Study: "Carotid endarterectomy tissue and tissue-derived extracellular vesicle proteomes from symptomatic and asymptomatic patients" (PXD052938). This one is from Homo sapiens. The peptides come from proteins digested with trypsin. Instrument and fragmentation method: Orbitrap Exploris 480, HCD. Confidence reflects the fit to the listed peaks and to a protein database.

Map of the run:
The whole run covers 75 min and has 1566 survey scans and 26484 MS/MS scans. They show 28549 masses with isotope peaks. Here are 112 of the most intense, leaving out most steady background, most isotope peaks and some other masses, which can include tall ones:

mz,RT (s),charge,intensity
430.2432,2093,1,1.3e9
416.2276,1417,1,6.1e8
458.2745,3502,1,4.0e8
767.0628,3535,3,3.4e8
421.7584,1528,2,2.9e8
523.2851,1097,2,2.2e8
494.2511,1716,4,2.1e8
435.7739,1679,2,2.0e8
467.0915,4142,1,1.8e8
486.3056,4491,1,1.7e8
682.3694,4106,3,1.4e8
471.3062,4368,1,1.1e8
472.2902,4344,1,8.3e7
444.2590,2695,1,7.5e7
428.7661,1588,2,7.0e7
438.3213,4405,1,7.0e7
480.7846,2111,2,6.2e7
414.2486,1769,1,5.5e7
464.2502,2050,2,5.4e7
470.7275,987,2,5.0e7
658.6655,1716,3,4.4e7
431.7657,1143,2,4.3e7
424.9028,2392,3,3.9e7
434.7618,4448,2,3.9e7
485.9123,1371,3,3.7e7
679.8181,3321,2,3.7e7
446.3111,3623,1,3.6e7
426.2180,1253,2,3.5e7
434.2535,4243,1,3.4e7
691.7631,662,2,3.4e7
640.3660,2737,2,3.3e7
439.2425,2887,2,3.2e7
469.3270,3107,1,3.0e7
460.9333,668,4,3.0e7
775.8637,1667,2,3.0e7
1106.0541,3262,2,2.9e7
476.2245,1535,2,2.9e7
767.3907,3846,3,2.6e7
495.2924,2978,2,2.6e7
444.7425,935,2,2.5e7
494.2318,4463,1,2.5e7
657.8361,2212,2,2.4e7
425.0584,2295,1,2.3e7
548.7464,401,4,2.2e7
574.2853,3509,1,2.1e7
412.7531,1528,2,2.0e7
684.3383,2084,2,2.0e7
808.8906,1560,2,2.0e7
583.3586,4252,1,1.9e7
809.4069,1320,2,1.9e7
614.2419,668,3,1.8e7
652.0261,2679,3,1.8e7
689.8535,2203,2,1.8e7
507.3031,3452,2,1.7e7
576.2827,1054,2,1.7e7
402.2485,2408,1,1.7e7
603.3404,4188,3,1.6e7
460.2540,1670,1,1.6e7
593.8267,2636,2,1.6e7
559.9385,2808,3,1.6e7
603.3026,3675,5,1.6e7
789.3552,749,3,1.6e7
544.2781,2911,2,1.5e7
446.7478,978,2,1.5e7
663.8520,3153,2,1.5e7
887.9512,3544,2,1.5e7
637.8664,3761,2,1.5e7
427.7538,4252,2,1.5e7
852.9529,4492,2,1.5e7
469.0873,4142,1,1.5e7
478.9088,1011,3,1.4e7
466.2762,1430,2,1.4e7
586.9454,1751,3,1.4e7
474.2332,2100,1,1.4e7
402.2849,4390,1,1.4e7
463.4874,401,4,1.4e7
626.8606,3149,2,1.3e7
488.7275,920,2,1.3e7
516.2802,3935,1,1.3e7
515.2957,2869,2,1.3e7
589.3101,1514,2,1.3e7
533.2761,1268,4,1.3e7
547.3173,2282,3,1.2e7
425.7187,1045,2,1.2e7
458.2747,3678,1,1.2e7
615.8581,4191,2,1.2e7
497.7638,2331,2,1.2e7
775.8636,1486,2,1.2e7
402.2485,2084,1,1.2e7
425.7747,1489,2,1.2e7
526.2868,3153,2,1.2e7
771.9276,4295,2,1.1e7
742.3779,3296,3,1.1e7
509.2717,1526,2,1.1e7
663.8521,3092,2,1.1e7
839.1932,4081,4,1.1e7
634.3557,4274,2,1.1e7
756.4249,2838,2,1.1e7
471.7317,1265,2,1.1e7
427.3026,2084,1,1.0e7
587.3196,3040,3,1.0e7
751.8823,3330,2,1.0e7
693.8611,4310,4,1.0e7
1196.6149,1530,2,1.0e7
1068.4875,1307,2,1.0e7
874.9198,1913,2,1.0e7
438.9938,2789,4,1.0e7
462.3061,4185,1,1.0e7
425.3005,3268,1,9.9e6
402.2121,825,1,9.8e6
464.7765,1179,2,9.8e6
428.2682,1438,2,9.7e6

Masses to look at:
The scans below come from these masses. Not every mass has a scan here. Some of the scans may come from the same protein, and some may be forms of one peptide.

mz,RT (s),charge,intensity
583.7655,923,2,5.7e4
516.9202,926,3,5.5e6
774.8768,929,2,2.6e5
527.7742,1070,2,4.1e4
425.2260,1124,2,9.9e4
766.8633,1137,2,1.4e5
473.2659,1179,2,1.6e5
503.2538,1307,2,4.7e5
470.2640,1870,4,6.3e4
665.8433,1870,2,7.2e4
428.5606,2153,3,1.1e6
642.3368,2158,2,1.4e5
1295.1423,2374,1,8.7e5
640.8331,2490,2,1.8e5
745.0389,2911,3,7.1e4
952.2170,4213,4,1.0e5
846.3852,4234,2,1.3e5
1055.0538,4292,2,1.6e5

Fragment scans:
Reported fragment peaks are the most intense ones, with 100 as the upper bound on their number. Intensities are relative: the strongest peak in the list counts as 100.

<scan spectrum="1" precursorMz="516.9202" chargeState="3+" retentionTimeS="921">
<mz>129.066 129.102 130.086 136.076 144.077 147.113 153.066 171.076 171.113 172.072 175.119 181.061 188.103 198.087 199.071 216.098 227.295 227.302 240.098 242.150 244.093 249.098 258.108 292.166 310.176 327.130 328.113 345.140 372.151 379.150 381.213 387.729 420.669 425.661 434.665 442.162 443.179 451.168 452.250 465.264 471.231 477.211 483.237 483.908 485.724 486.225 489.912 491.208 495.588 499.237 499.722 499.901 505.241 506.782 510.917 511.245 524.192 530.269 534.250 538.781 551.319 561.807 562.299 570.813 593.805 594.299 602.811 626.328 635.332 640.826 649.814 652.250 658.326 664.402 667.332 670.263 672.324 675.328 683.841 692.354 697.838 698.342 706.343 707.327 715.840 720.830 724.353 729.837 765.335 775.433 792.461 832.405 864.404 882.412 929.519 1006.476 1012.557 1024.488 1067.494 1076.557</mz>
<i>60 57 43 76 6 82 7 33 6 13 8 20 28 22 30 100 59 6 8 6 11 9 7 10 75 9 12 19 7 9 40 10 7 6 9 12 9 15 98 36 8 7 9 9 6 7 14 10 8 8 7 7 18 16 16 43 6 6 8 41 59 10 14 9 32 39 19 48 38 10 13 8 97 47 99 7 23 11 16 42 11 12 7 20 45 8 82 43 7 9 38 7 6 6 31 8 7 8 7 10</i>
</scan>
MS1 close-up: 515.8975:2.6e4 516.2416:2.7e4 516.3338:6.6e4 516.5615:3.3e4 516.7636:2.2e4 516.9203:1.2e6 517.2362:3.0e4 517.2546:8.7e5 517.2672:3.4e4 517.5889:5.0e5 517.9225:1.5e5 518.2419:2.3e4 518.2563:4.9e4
Call: TNEQM(ox)HQLVAAYK [99%]
Fragment assignments:
mz,ion
216.098,b2+
667.332,y11++
452.250,y4+
658.326,y11-H2O++
147.113,y1+
724.353,y12++
136.076,imm Y
310.176,y2+
551.319,y5+
129.102,y1-H2O+
664.402,y6+
715.840,y12-NH3++
130.086,y1-NH3+
511.245,prec-NH3+++
692.354,y12-CH4SO++
538.781,y9++
381.213,y3+
594.299,y10-NH3++
792.461,y7+
635.332,y11-CH4SO++
465.264,y8++
929.519,y8+
199.071,b2-NH3+
188.103,a2+
198.087,b2-H2O+
602.811,y10++
345.140,b3+
510.917,prec-H2O+++
506.782,y9-CH4SO++
328.113,b3-NH3+
244.093,int(NE)
491.208,b8-NH3++
1076.557,y9+
292.166,y2-H2O+
483.237,y12+++
570.813,y10-CH4SO++
775.433,y7-NH3+
379.150,b6++
327.130,b3-H2O+
443.179,b7++
434.665,b7-NH3++
495.588,prec-CH4SO+++
240.098,int(EQ-H2O)
372.151,int(NEQ)
499.722,b8++
258.108,int(EQ)
1012.557,y9-CH4SO+
242.150,int(QL)
171.113,int(VA)
530.269,y9-NH3++

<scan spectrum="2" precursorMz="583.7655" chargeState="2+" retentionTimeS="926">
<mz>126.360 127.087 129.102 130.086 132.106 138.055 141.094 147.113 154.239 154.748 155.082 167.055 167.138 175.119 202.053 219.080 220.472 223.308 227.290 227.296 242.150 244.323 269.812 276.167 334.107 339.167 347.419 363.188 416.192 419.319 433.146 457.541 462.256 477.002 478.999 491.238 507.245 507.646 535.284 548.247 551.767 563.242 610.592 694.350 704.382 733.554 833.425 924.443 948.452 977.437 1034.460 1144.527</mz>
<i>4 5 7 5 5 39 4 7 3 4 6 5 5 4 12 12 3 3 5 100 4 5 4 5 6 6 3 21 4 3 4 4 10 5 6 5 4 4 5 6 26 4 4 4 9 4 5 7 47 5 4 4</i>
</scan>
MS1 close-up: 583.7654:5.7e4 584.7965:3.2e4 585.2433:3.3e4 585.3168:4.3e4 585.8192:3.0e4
Call: AM(ox)DEEIVSEK [99%]
Fragment assignments:
mz,ion
948.452,y8+
551.767,prec-CH4SO++
363.188,y3+
219.080,b2+
462.256,y4+
704.382,y6+
147.113,y1+
129.102,y1-H2O+
548.247,y9++
155.082,b2-CH4SO+
334.107,b3+
130.086,y1-NH3+
833.425,y7+

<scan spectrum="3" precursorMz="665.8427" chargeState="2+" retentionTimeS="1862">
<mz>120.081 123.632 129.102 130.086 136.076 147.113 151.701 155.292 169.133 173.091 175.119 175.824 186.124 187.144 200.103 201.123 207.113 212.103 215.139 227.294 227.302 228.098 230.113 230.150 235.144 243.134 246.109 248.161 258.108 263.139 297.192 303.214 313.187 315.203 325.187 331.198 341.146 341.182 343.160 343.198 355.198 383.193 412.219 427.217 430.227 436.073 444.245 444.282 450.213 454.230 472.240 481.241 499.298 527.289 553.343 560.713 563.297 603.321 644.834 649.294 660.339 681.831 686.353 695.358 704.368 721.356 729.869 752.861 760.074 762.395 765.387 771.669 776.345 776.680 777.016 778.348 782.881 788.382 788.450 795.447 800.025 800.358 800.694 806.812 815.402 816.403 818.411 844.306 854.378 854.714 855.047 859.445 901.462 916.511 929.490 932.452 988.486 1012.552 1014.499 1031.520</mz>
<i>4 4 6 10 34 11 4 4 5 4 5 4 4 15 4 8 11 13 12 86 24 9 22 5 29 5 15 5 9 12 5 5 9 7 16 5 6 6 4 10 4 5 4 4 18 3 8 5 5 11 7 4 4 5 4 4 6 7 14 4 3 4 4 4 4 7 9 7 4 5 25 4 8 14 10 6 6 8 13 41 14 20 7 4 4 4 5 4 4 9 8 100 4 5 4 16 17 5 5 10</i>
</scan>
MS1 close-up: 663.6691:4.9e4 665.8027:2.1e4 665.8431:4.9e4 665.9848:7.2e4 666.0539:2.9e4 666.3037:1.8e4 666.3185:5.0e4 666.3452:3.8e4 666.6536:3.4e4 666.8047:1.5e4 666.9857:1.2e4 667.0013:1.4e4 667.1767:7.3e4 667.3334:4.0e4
Call: GATLEPAQLGM(ox)AR [99%]
Fragment assignments:
mz,ion
859.445,y8+
795.447,y8-CH4SO+
230.113,b3+
430.227,y8++
988.486,y9+
325.187,b4-H2O+
212.103,b3-H2O+
454.230,b5-H2O+
343.198,b4+
313.187,int(AQL)
444.245,a5+
472.240,b5+
315.203,a4+
563.297,y5+
762.395,y7+
175.119,y1+
450.213,y4+
499.298,y5-CH4SO+

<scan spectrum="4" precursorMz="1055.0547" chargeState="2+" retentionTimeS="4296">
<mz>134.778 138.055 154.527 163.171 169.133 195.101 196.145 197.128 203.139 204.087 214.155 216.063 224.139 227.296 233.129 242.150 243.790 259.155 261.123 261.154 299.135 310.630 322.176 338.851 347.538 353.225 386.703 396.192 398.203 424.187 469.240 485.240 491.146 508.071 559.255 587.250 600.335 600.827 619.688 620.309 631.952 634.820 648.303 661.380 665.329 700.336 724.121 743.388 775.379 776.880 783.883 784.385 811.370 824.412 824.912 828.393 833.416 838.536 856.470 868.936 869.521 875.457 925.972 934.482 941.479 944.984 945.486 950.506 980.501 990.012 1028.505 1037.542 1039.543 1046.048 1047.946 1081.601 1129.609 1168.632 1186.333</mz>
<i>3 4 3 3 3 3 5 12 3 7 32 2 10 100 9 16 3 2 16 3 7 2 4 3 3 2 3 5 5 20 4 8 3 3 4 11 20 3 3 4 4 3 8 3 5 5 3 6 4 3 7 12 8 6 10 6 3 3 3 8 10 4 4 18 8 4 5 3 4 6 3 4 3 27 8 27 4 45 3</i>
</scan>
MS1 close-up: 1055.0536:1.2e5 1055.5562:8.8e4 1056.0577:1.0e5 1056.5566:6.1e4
Call: QLPYYYLSPDRIPNSVAI [90%]
Fragment assignments:
mz,ion
1168.632,y11+
214.155,a2+
1081.601,y10+
1046.048,prec-H2O++
424.187,int(PYY)
600.335,y6+
934.482,y16++
261.123,int(PY)
242.150,b2+
587.250,int(PYYY)
224.139,b2-H2O+
869.521,y8+
233.129,int(PY-CO)
811.370,b6-NH3+
648.303,b5-NH3+
485.240,b4-NH3+
941.479,b7+
299.135,int(PNS)
828.393,b6+
700.336,int(PYYYL)
665.329,b5+
398.203,int(PNSV)
945.486,b16-H2O++ 13C
925.972,y16-NH3++
322.176,b3-NH3+
469.240,int(PNSVA)
980.501,b17-H2O++
944.984,b16-H2O++
203.139,y2+
1028.505,b8+

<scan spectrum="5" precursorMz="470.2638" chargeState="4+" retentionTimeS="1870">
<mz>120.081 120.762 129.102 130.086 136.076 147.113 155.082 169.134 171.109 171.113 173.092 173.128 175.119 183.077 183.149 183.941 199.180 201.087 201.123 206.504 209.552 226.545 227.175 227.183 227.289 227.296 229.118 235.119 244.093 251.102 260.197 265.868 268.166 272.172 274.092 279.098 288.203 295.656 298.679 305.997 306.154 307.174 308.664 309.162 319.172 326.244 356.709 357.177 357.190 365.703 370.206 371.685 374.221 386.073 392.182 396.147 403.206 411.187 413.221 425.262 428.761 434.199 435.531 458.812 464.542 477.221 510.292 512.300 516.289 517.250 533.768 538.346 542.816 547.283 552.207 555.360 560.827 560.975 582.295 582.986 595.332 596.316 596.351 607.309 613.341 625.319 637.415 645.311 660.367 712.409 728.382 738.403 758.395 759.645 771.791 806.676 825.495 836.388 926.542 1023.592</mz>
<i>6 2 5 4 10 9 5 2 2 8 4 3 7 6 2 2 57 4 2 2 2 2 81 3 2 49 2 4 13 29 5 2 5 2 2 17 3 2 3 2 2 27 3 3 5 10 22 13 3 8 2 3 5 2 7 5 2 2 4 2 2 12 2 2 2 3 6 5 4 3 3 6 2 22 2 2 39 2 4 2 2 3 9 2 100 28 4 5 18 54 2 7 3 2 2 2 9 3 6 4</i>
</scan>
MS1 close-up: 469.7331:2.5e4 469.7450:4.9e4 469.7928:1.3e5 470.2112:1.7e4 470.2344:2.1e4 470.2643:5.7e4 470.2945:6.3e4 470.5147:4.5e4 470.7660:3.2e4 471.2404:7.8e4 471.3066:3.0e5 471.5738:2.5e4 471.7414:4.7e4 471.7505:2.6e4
Call: LGAPHNPAPPTSTVIHIR [90%]
Fragment assignments:
mz,ion
560.827,y10++
825.495,y7+
596.351,y11++
171.113,b2+
175.119,y1+
538.346,y4+
926.542,y8+
374.221,y10+++
512.300,y9++
1023.592,y9+
637.415,y5+
288.203,y2+
758.395,b8+
295.656,b6++
425.262,y3+

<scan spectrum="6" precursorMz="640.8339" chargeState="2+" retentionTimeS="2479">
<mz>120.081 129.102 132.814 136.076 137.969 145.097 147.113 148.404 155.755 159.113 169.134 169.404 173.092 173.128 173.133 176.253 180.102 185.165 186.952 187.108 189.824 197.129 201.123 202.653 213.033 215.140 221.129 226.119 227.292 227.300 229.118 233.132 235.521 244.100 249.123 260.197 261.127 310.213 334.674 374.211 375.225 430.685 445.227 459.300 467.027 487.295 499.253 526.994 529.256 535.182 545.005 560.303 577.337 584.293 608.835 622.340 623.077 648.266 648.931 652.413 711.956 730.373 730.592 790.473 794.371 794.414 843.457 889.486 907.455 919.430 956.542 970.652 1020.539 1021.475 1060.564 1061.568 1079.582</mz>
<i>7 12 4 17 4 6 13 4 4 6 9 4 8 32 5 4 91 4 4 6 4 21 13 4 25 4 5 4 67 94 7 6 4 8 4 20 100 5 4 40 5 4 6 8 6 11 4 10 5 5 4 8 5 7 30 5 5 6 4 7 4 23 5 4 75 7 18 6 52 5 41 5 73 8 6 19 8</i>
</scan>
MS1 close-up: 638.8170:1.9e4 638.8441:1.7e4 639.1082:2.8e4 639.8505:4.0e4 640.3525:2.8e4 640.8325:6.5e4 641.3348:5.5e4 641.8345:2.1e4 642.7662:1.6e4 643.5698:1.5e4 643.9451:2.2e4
Call: LM(ox)LISM(ox)ANDLK [99%]
Fragment assignments:
mz,ion
261.127,b2+
794.371,y7+
1020.539,y9+
907.455,y8+
956.542,y9-CH4SO+
374.211,b3+
608.835,prec-CH4SO++
730.373,y7-CH4SO+
197.129,b2-CH4SO+
260.197,y2+
843.457,y8-CH4SO+
147.113,y1+
129.102,y1-H2O+
487.295,b4+
459.300,a4+
560.303,y5+
1021.475,b9+
584.293,y10++
233.132,a2+
445.227,y8-H2O++
310.213,b3-CH4SO+
375.225,y3+

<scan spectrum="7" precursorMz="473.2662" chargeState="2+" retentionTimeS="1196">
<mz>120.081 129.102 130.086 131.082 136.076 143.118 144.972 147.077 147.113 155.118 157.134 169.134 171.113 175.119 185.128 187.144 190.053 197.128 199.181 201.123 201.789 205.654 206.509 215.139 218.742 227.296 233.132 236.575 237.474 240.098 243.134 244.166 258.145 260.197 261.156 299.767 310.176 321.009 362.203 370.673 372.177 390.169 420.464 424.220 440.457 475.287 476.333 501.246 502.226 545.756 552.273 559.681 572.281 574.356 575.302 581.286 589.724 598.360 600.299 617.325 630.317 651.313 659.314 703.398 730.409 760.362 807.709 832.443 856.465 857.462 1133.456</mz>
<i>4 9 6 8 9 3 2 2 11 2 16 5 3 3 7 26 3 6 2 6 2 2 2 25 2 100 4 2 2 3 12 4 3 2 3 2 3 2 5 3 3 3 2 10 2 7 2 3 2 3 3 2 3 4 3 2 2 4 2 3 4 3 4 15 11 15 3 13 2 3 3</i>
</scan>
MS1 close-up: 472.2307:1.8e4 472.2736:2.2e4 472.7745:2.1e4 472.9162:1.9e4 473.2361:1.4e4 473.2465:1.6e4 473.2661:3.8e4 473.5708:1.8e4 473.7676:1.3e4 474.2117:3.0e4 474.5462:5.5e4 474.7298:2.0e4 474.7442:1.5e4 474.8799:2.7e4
Call: LEEVLTNK [99%]
Fragment assignments:
mz,ion
215.139,a2+
703.398,y6+
832.443,y7+
243.134,b2+
147.113,y1+
129.102,y1-H2O+
475.287,y4+
130.086,y1-NH3+
362.203,y3+
574.356,y5+
372.177,b3+
261.156,y2+

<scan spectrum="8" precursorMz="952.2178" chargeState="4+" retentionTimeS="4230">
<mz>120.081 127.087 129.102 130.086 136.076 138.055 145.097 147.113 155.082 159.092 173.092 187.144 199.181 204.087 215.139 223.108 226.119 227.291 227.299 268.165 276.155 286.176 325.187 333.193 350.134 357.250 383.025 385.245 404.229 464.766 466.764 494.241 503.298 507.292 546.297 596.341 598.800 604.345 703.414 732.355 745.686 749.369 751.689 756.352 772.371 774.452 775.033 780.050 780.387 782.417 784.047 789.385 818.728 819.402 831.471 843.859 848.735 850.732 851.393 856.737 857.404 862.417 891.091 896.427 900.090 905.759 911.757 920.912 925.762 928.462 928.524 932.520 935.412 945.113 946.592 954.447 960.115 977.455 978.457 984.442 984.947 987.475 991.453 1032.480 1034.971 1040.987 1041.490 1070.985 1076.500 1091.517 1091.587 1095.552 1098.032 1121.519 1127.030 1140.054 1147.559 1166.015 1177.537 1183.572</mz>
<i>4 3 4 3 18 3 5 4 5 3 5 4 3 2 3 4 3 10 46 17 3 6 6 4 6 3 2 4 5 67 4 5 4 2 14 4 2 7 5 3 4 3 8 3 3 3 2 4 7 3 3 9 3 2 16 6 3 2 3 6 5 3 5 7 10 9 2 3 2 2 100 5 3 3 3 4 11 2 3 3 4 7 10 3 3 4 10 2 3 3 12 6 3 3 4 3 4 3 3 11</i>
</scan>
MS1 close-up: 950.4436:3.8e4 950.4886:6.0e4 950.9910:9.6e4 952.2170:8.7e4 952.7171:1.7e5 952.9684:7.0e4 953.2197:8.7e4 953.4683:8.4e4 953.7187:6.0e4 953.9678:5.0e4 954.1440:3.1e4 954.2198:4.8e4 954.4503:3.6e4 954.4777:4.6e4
Call: not identified

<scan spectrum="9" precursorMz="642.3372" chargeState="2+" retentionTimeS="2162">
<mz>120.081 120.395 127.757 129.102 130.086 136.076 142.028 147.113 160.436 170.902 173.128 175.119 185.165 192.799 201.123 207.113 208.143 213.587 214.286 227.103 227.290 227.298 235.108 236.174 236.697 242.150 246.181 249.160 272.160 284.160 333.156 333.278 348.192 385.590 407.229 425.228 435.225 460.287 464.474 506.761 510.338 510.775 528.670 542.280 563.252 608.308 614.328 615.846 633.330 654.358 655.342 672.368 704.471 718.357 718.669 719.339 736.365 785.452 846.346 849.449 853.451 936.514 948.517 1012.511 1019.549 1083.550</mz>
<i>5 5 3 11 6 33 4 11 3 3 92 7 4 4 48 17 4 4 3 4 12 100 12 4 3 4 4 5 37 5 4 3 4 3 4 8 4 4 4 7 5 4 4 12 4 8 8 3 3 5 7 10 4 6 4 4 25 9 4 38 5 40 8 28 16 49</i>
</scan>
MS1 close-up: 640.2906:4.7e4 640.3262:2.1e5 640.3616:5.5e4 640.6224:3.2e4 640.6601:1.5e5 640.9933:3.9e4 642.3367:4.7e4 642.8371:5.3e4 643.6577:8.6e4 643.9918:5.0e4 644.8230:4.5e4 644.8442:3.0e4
Call: SIAYLQM(ox)NSLK [99%]
Fragment assignments:
mz,ion
173.128,a2+
1083.550,y9+
201.123,b2+
849.449,y7+
272.160,b3+
136.076,imm Y
1012.511,y8+
736.365,y6+
207.113,int(AY-CO)
1019.549,y9-CH4SO+
235.108,int(AY)
542.280,y9++
129.102,y1-H2O+
147.113,y1+
672.368,y6-CH4SO+
785.452,y7-CH4SO+
948.517,y8-CH4SO+
608.308,y5+
425.228,y7++
506.761,y8++
130.086,y1-NH3+
718.357,y6-H2O+
407.229,a4+
348.192,int(IAY)
242.150,int(LQ)
435.225,b4+
719.339,y6-NH3+
633.330,prec-H2O++

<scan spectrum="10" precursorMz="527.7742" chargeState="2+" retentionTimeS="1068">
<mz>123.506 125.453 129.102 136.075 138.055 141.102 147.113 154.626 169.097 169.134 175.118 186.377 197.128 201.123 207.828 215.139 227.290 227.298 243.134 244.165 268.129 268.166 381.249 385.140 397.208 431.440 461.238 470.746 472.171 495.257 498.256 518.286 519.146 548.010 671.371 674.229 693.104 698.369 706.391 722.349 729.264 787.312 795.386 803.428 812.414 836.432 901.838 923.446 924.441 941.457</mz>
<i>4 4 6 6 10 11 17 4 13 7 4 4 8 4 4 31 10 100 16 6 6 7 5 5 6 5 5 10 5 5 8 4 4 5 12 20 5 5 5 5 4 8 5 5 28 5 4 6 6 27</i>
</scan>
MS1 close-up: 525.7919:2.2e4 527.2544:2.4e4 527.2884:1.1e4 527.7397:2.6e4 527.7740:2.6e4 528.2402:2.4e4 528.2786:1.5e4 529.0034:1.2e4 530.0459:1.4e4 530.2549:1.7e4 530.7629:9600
Call: IENSLTYSK [99%]
Fragment assignments:
mz,ion
215.139,a2+
812.414,y7+
941.457,y8+
147.113,y1+
243.134,b2+
498.256,y4+
136.075,imm Y
129.102,y1-H2O+
924.441,y8-H2O+ 13C
923.446,y8-H2O+
397.208,y3+
698.369,y6+
795.386,y7-NH3+

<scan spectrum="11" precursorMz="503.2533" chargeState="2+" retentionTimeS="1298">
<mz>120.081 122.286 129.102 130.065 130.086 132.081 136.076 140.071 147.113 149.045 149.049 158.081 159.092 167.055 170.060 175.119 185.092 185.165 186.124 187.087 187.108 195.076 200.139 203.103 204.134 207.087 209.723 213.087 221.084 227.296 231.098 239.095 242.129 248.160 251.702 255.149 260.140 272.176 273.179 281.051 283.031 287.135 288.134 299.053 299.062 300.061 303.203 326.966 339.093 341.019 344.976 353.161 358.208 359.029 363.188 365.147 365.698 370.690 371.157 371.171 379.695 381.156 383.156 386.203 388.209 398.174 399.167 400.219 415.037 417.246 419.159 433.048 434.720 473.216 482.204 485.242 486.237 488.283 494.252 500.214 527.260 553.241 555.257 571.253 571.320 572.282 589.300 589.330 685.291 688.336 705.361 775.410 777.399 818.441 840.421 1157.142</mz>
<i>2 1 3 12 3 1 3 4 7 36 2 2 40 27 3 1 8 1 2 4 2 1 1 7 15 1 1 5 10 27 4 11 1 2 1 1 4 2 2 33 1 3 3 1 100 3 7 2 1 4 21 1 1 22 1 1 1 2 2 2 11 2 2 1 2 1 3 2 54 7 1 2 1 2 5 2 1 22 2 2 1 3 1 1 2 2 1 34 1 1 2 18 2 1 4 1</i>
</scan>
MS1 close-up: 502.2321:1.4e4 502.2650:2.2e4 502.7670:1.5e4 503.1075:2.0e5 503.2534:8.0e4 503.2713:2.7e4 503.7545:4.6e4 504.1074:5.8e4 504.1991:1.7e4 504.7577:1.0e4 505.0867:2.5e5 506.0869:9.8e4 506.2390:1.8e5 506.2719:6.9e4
Call: ETWTANVGK [99%]
Fragment assignments:
mz,ion
159.092,imm W
589.330,y6+
488.283,y5+
775.410,y7+
204.134,y2+
379.695,y7-NH3++
417.246,y4+
203.103,a2+
303.203,y3+
147.113,y1+
213.087,b2-H2O+
231.098,b2+
399.167,b3-H2O+
129.102,y1-H2O+
287.135,int(TAN)
130.086,y1-NH3+
186.124,y2-H2O+
494.252,prec-H2O++
500.214,b4-H2O+
571.320,y6-H2O+
187.108,y2-NH3+
388.209,y7++
400.219,y4-NH3+
473.216,int(WTAN)
685.291,b6-H2O+
386.203,int(TANV)
571.253,b5-H2O+

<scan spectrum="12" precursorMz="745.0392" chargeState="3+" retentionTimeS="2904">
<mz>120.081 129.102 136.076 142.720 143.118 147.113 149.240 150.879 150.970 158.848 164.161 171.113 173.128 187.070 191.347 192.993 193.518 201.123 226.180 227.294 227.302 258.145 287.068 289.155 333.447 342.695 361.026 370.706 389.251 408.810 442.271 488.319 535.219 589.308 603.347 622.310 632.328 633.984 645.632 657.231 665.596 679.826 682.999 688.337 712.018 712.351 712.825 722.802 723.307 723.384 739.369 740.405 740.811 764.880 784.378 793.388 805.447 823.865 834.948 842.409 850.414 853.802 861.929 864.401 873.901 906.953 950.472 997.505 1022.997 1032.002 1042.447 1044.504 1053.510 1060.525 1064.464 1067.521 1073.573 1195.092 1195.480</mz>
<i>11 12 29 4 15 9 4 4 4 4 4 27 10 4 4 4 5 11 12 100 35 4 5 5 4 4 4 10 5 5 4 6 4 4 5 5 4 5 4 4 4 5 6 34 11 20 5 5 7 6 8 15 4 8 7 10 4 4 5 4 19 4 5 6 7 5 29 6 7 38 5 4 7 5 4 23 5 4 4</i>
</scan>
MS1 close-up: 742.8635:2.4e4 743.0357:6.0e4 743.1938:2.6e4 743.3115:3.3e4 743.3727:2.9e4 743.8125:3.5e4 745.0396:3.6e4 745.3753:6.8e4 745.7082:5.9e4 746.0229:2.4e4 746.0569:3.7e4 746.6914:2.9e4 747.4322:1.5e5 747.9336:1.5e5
Call: VAYSLNGHEFDFIHDVNKK [99%]
Fragment assignments:
mz,ion
1032.002,y17++
688.337,y17+++
950.472,y16++
136.076,imm Y
171.113,b2+
1067.521,y18++
712.351,y18+++ 13C
850.414,y14++
143.118,a2+
740.405,y6+
129.102,y1-H2O+
120.081,imm F
201.123,int(SL)
712.018,y18+++
370.706,y6++
793.388,y13++
173.128,int(SL-CO)
147.113,y1+
739.369,prec-NH3+++
764.880,y12++
1022.997,y17-H2O++
864.401,b15-H2O++
488.319,y4+
723.384,y6-NH3+
633.984,y16+++
603.347,y5+
906.953,y15++
389.251,y3+
842.409,b8+

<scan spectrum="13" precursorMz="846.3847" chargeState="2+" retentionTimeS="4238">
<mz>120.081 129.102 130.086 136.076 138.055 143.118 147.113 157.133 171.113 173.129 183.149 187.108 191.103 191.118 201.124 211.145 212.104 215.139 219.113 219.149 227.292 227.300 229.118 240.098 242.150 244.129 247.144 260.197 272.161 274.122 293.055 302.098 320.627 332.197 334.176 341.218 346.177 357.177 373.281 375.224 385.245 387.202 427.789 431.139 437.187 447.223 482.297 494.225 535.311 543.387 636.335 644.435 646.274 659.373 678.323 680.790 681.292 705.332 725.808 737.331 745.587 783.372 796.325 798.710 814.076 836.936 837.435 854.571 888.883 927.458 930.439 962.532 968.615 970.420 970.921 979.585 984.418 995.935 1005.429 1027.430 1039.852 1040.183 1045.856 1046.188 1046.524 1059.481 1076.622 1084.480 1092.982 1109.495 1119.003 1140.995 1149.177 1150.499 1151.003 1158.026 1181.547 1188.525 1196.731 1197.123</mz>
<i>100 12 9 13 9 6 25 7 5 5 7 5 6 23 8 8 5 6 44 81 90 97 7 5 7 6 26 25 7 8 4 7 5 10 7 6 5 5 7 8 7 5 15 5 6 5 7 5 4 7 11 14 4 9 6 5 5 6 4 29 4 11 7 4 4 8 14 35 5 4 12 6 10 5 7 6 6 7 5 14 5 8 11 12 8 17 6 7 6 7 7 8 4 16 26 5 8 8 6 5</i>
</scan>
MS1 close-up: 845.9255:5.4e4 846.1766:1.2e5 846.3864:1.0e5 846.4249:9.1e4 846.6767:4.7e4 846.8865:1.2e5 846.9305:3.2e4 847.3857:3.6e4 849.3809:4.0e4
Call: FALN(deam)GEEFM(ox)NFDLK [99%]
Fragment assignments:
mz,ion
120.081,imm F
219.113,b2+
737.331,y12++
147.113,y1+
260.197,y2+
191.118,a2+
1059.481,y8+
129.102,y1-H2O+
930.439,y7+
783.372,y6+
636.335,y5+
332.197,b3+
130.086,y1-NH3+
1181.547,y10-CH4SO+
375.224,y3+
1188.525,y9+
302.098,int(N(deam)GE)
705.332,y12-CH4SO++
431.139,int(N(deam)GEE)
681.292,y11++ 13C
680.790,y11++
447.223,b4+
357.177,int(ALN(deam)G)

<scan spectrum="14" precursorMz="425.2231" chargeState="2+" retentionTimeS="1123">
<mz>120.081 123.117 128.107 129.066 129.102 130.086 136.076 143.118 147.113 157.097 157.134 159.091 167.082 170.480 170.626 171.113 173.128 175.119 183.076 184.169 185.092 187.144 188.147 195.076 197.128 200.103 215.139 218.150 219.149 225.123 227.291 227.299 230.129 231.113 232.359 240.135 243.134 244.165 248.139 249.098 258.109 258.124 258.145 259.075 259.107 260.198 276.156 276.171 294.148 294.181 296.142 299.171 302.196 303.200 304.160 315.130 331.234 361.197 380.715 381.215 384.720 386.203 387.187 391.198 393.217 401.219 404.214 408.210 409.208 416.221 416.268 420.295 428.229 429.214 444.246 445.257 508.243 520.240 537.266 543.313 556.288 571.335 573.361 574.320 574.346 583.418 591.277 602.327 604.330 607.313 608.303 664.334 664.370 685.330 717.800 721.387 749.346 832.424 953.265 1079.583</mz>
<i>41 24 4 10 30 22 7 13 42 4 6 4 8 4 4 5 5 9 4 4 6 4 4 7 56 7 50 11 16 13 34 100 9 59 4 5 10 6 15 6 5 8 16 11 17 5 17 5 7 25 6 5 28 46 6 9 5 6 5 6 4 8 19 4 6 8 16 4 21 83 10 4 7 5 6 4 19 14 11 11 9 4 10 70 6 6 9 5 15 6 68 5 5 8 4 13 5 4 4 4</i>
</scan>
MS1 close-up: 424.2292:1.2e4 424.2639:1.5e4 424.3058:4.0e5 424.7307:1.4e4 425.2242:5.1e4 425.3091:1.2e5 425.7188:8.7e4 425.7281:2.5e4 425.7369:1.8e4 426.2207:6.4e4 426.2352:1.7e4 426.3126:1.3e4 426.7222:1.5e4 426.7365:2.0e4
Call: ELVDVM(ox)K [90%]; or QFGLQEK [5%]
Fragment assignments (first sequence):
mz,ion
416.221,prec-H2O++
215.139,a2+
147.113,y1+
129.102,y1-H2O+
130.086,y1-NH3+
508.243,y4+
225.123,b2-H2O+
543.313,y5-CH4SO+
243.134,b2+
294.148,y2+
393.217,y3+
607.313,y5+
444.246,y4-CH4SO+
304.160,y5++

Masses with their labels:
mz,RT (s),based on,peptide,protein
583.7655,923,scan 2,AM(ox)DEEIVSEK,SLC9A6
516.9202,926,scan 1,TNEQM(ox)HQLVAAYK,ANXA6
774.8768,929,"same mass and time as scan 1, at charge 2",TNEQM(ox)HQLVAAYK,ANXA6
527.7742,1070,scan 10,IENSLTYSK,ELMOD2
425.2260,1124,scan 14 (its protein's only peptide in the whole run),ELVDVM(ox)K,ITPR2 (rests on one peptide)
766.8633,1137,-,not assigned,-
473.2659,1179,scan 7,LEEVLTNK,GSTO1
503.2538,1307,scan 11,ETWTANVGK,F2
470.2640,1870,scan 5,LGAPHNPAPPTSTVIHIR,IFITM3
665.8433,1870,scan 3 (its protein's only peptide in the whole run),GATLEPAQLGM(ox)AR,TAPBPL (rests on one peptide)
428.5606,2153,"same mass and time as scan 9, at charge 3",SIAYLQM(ox)NSLK,IGHV3-49
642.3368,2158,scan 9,SIAYLQM(ox)NSLK,IGHV3-49
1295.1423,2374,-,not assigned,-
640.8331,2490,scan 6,LM(ox)LISM(ox)ANDLK,DHRS7
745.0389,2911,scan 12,VAYSLNGHEFDFIHDVNKK,MFGE8
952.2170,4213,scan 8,not assigned,-
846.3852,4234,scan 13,FALN(deam)GEEFM(ox)NFDLK,FCGRT
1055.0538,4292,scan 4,QLPYYYLSPDRIPNSVAI,ALOX5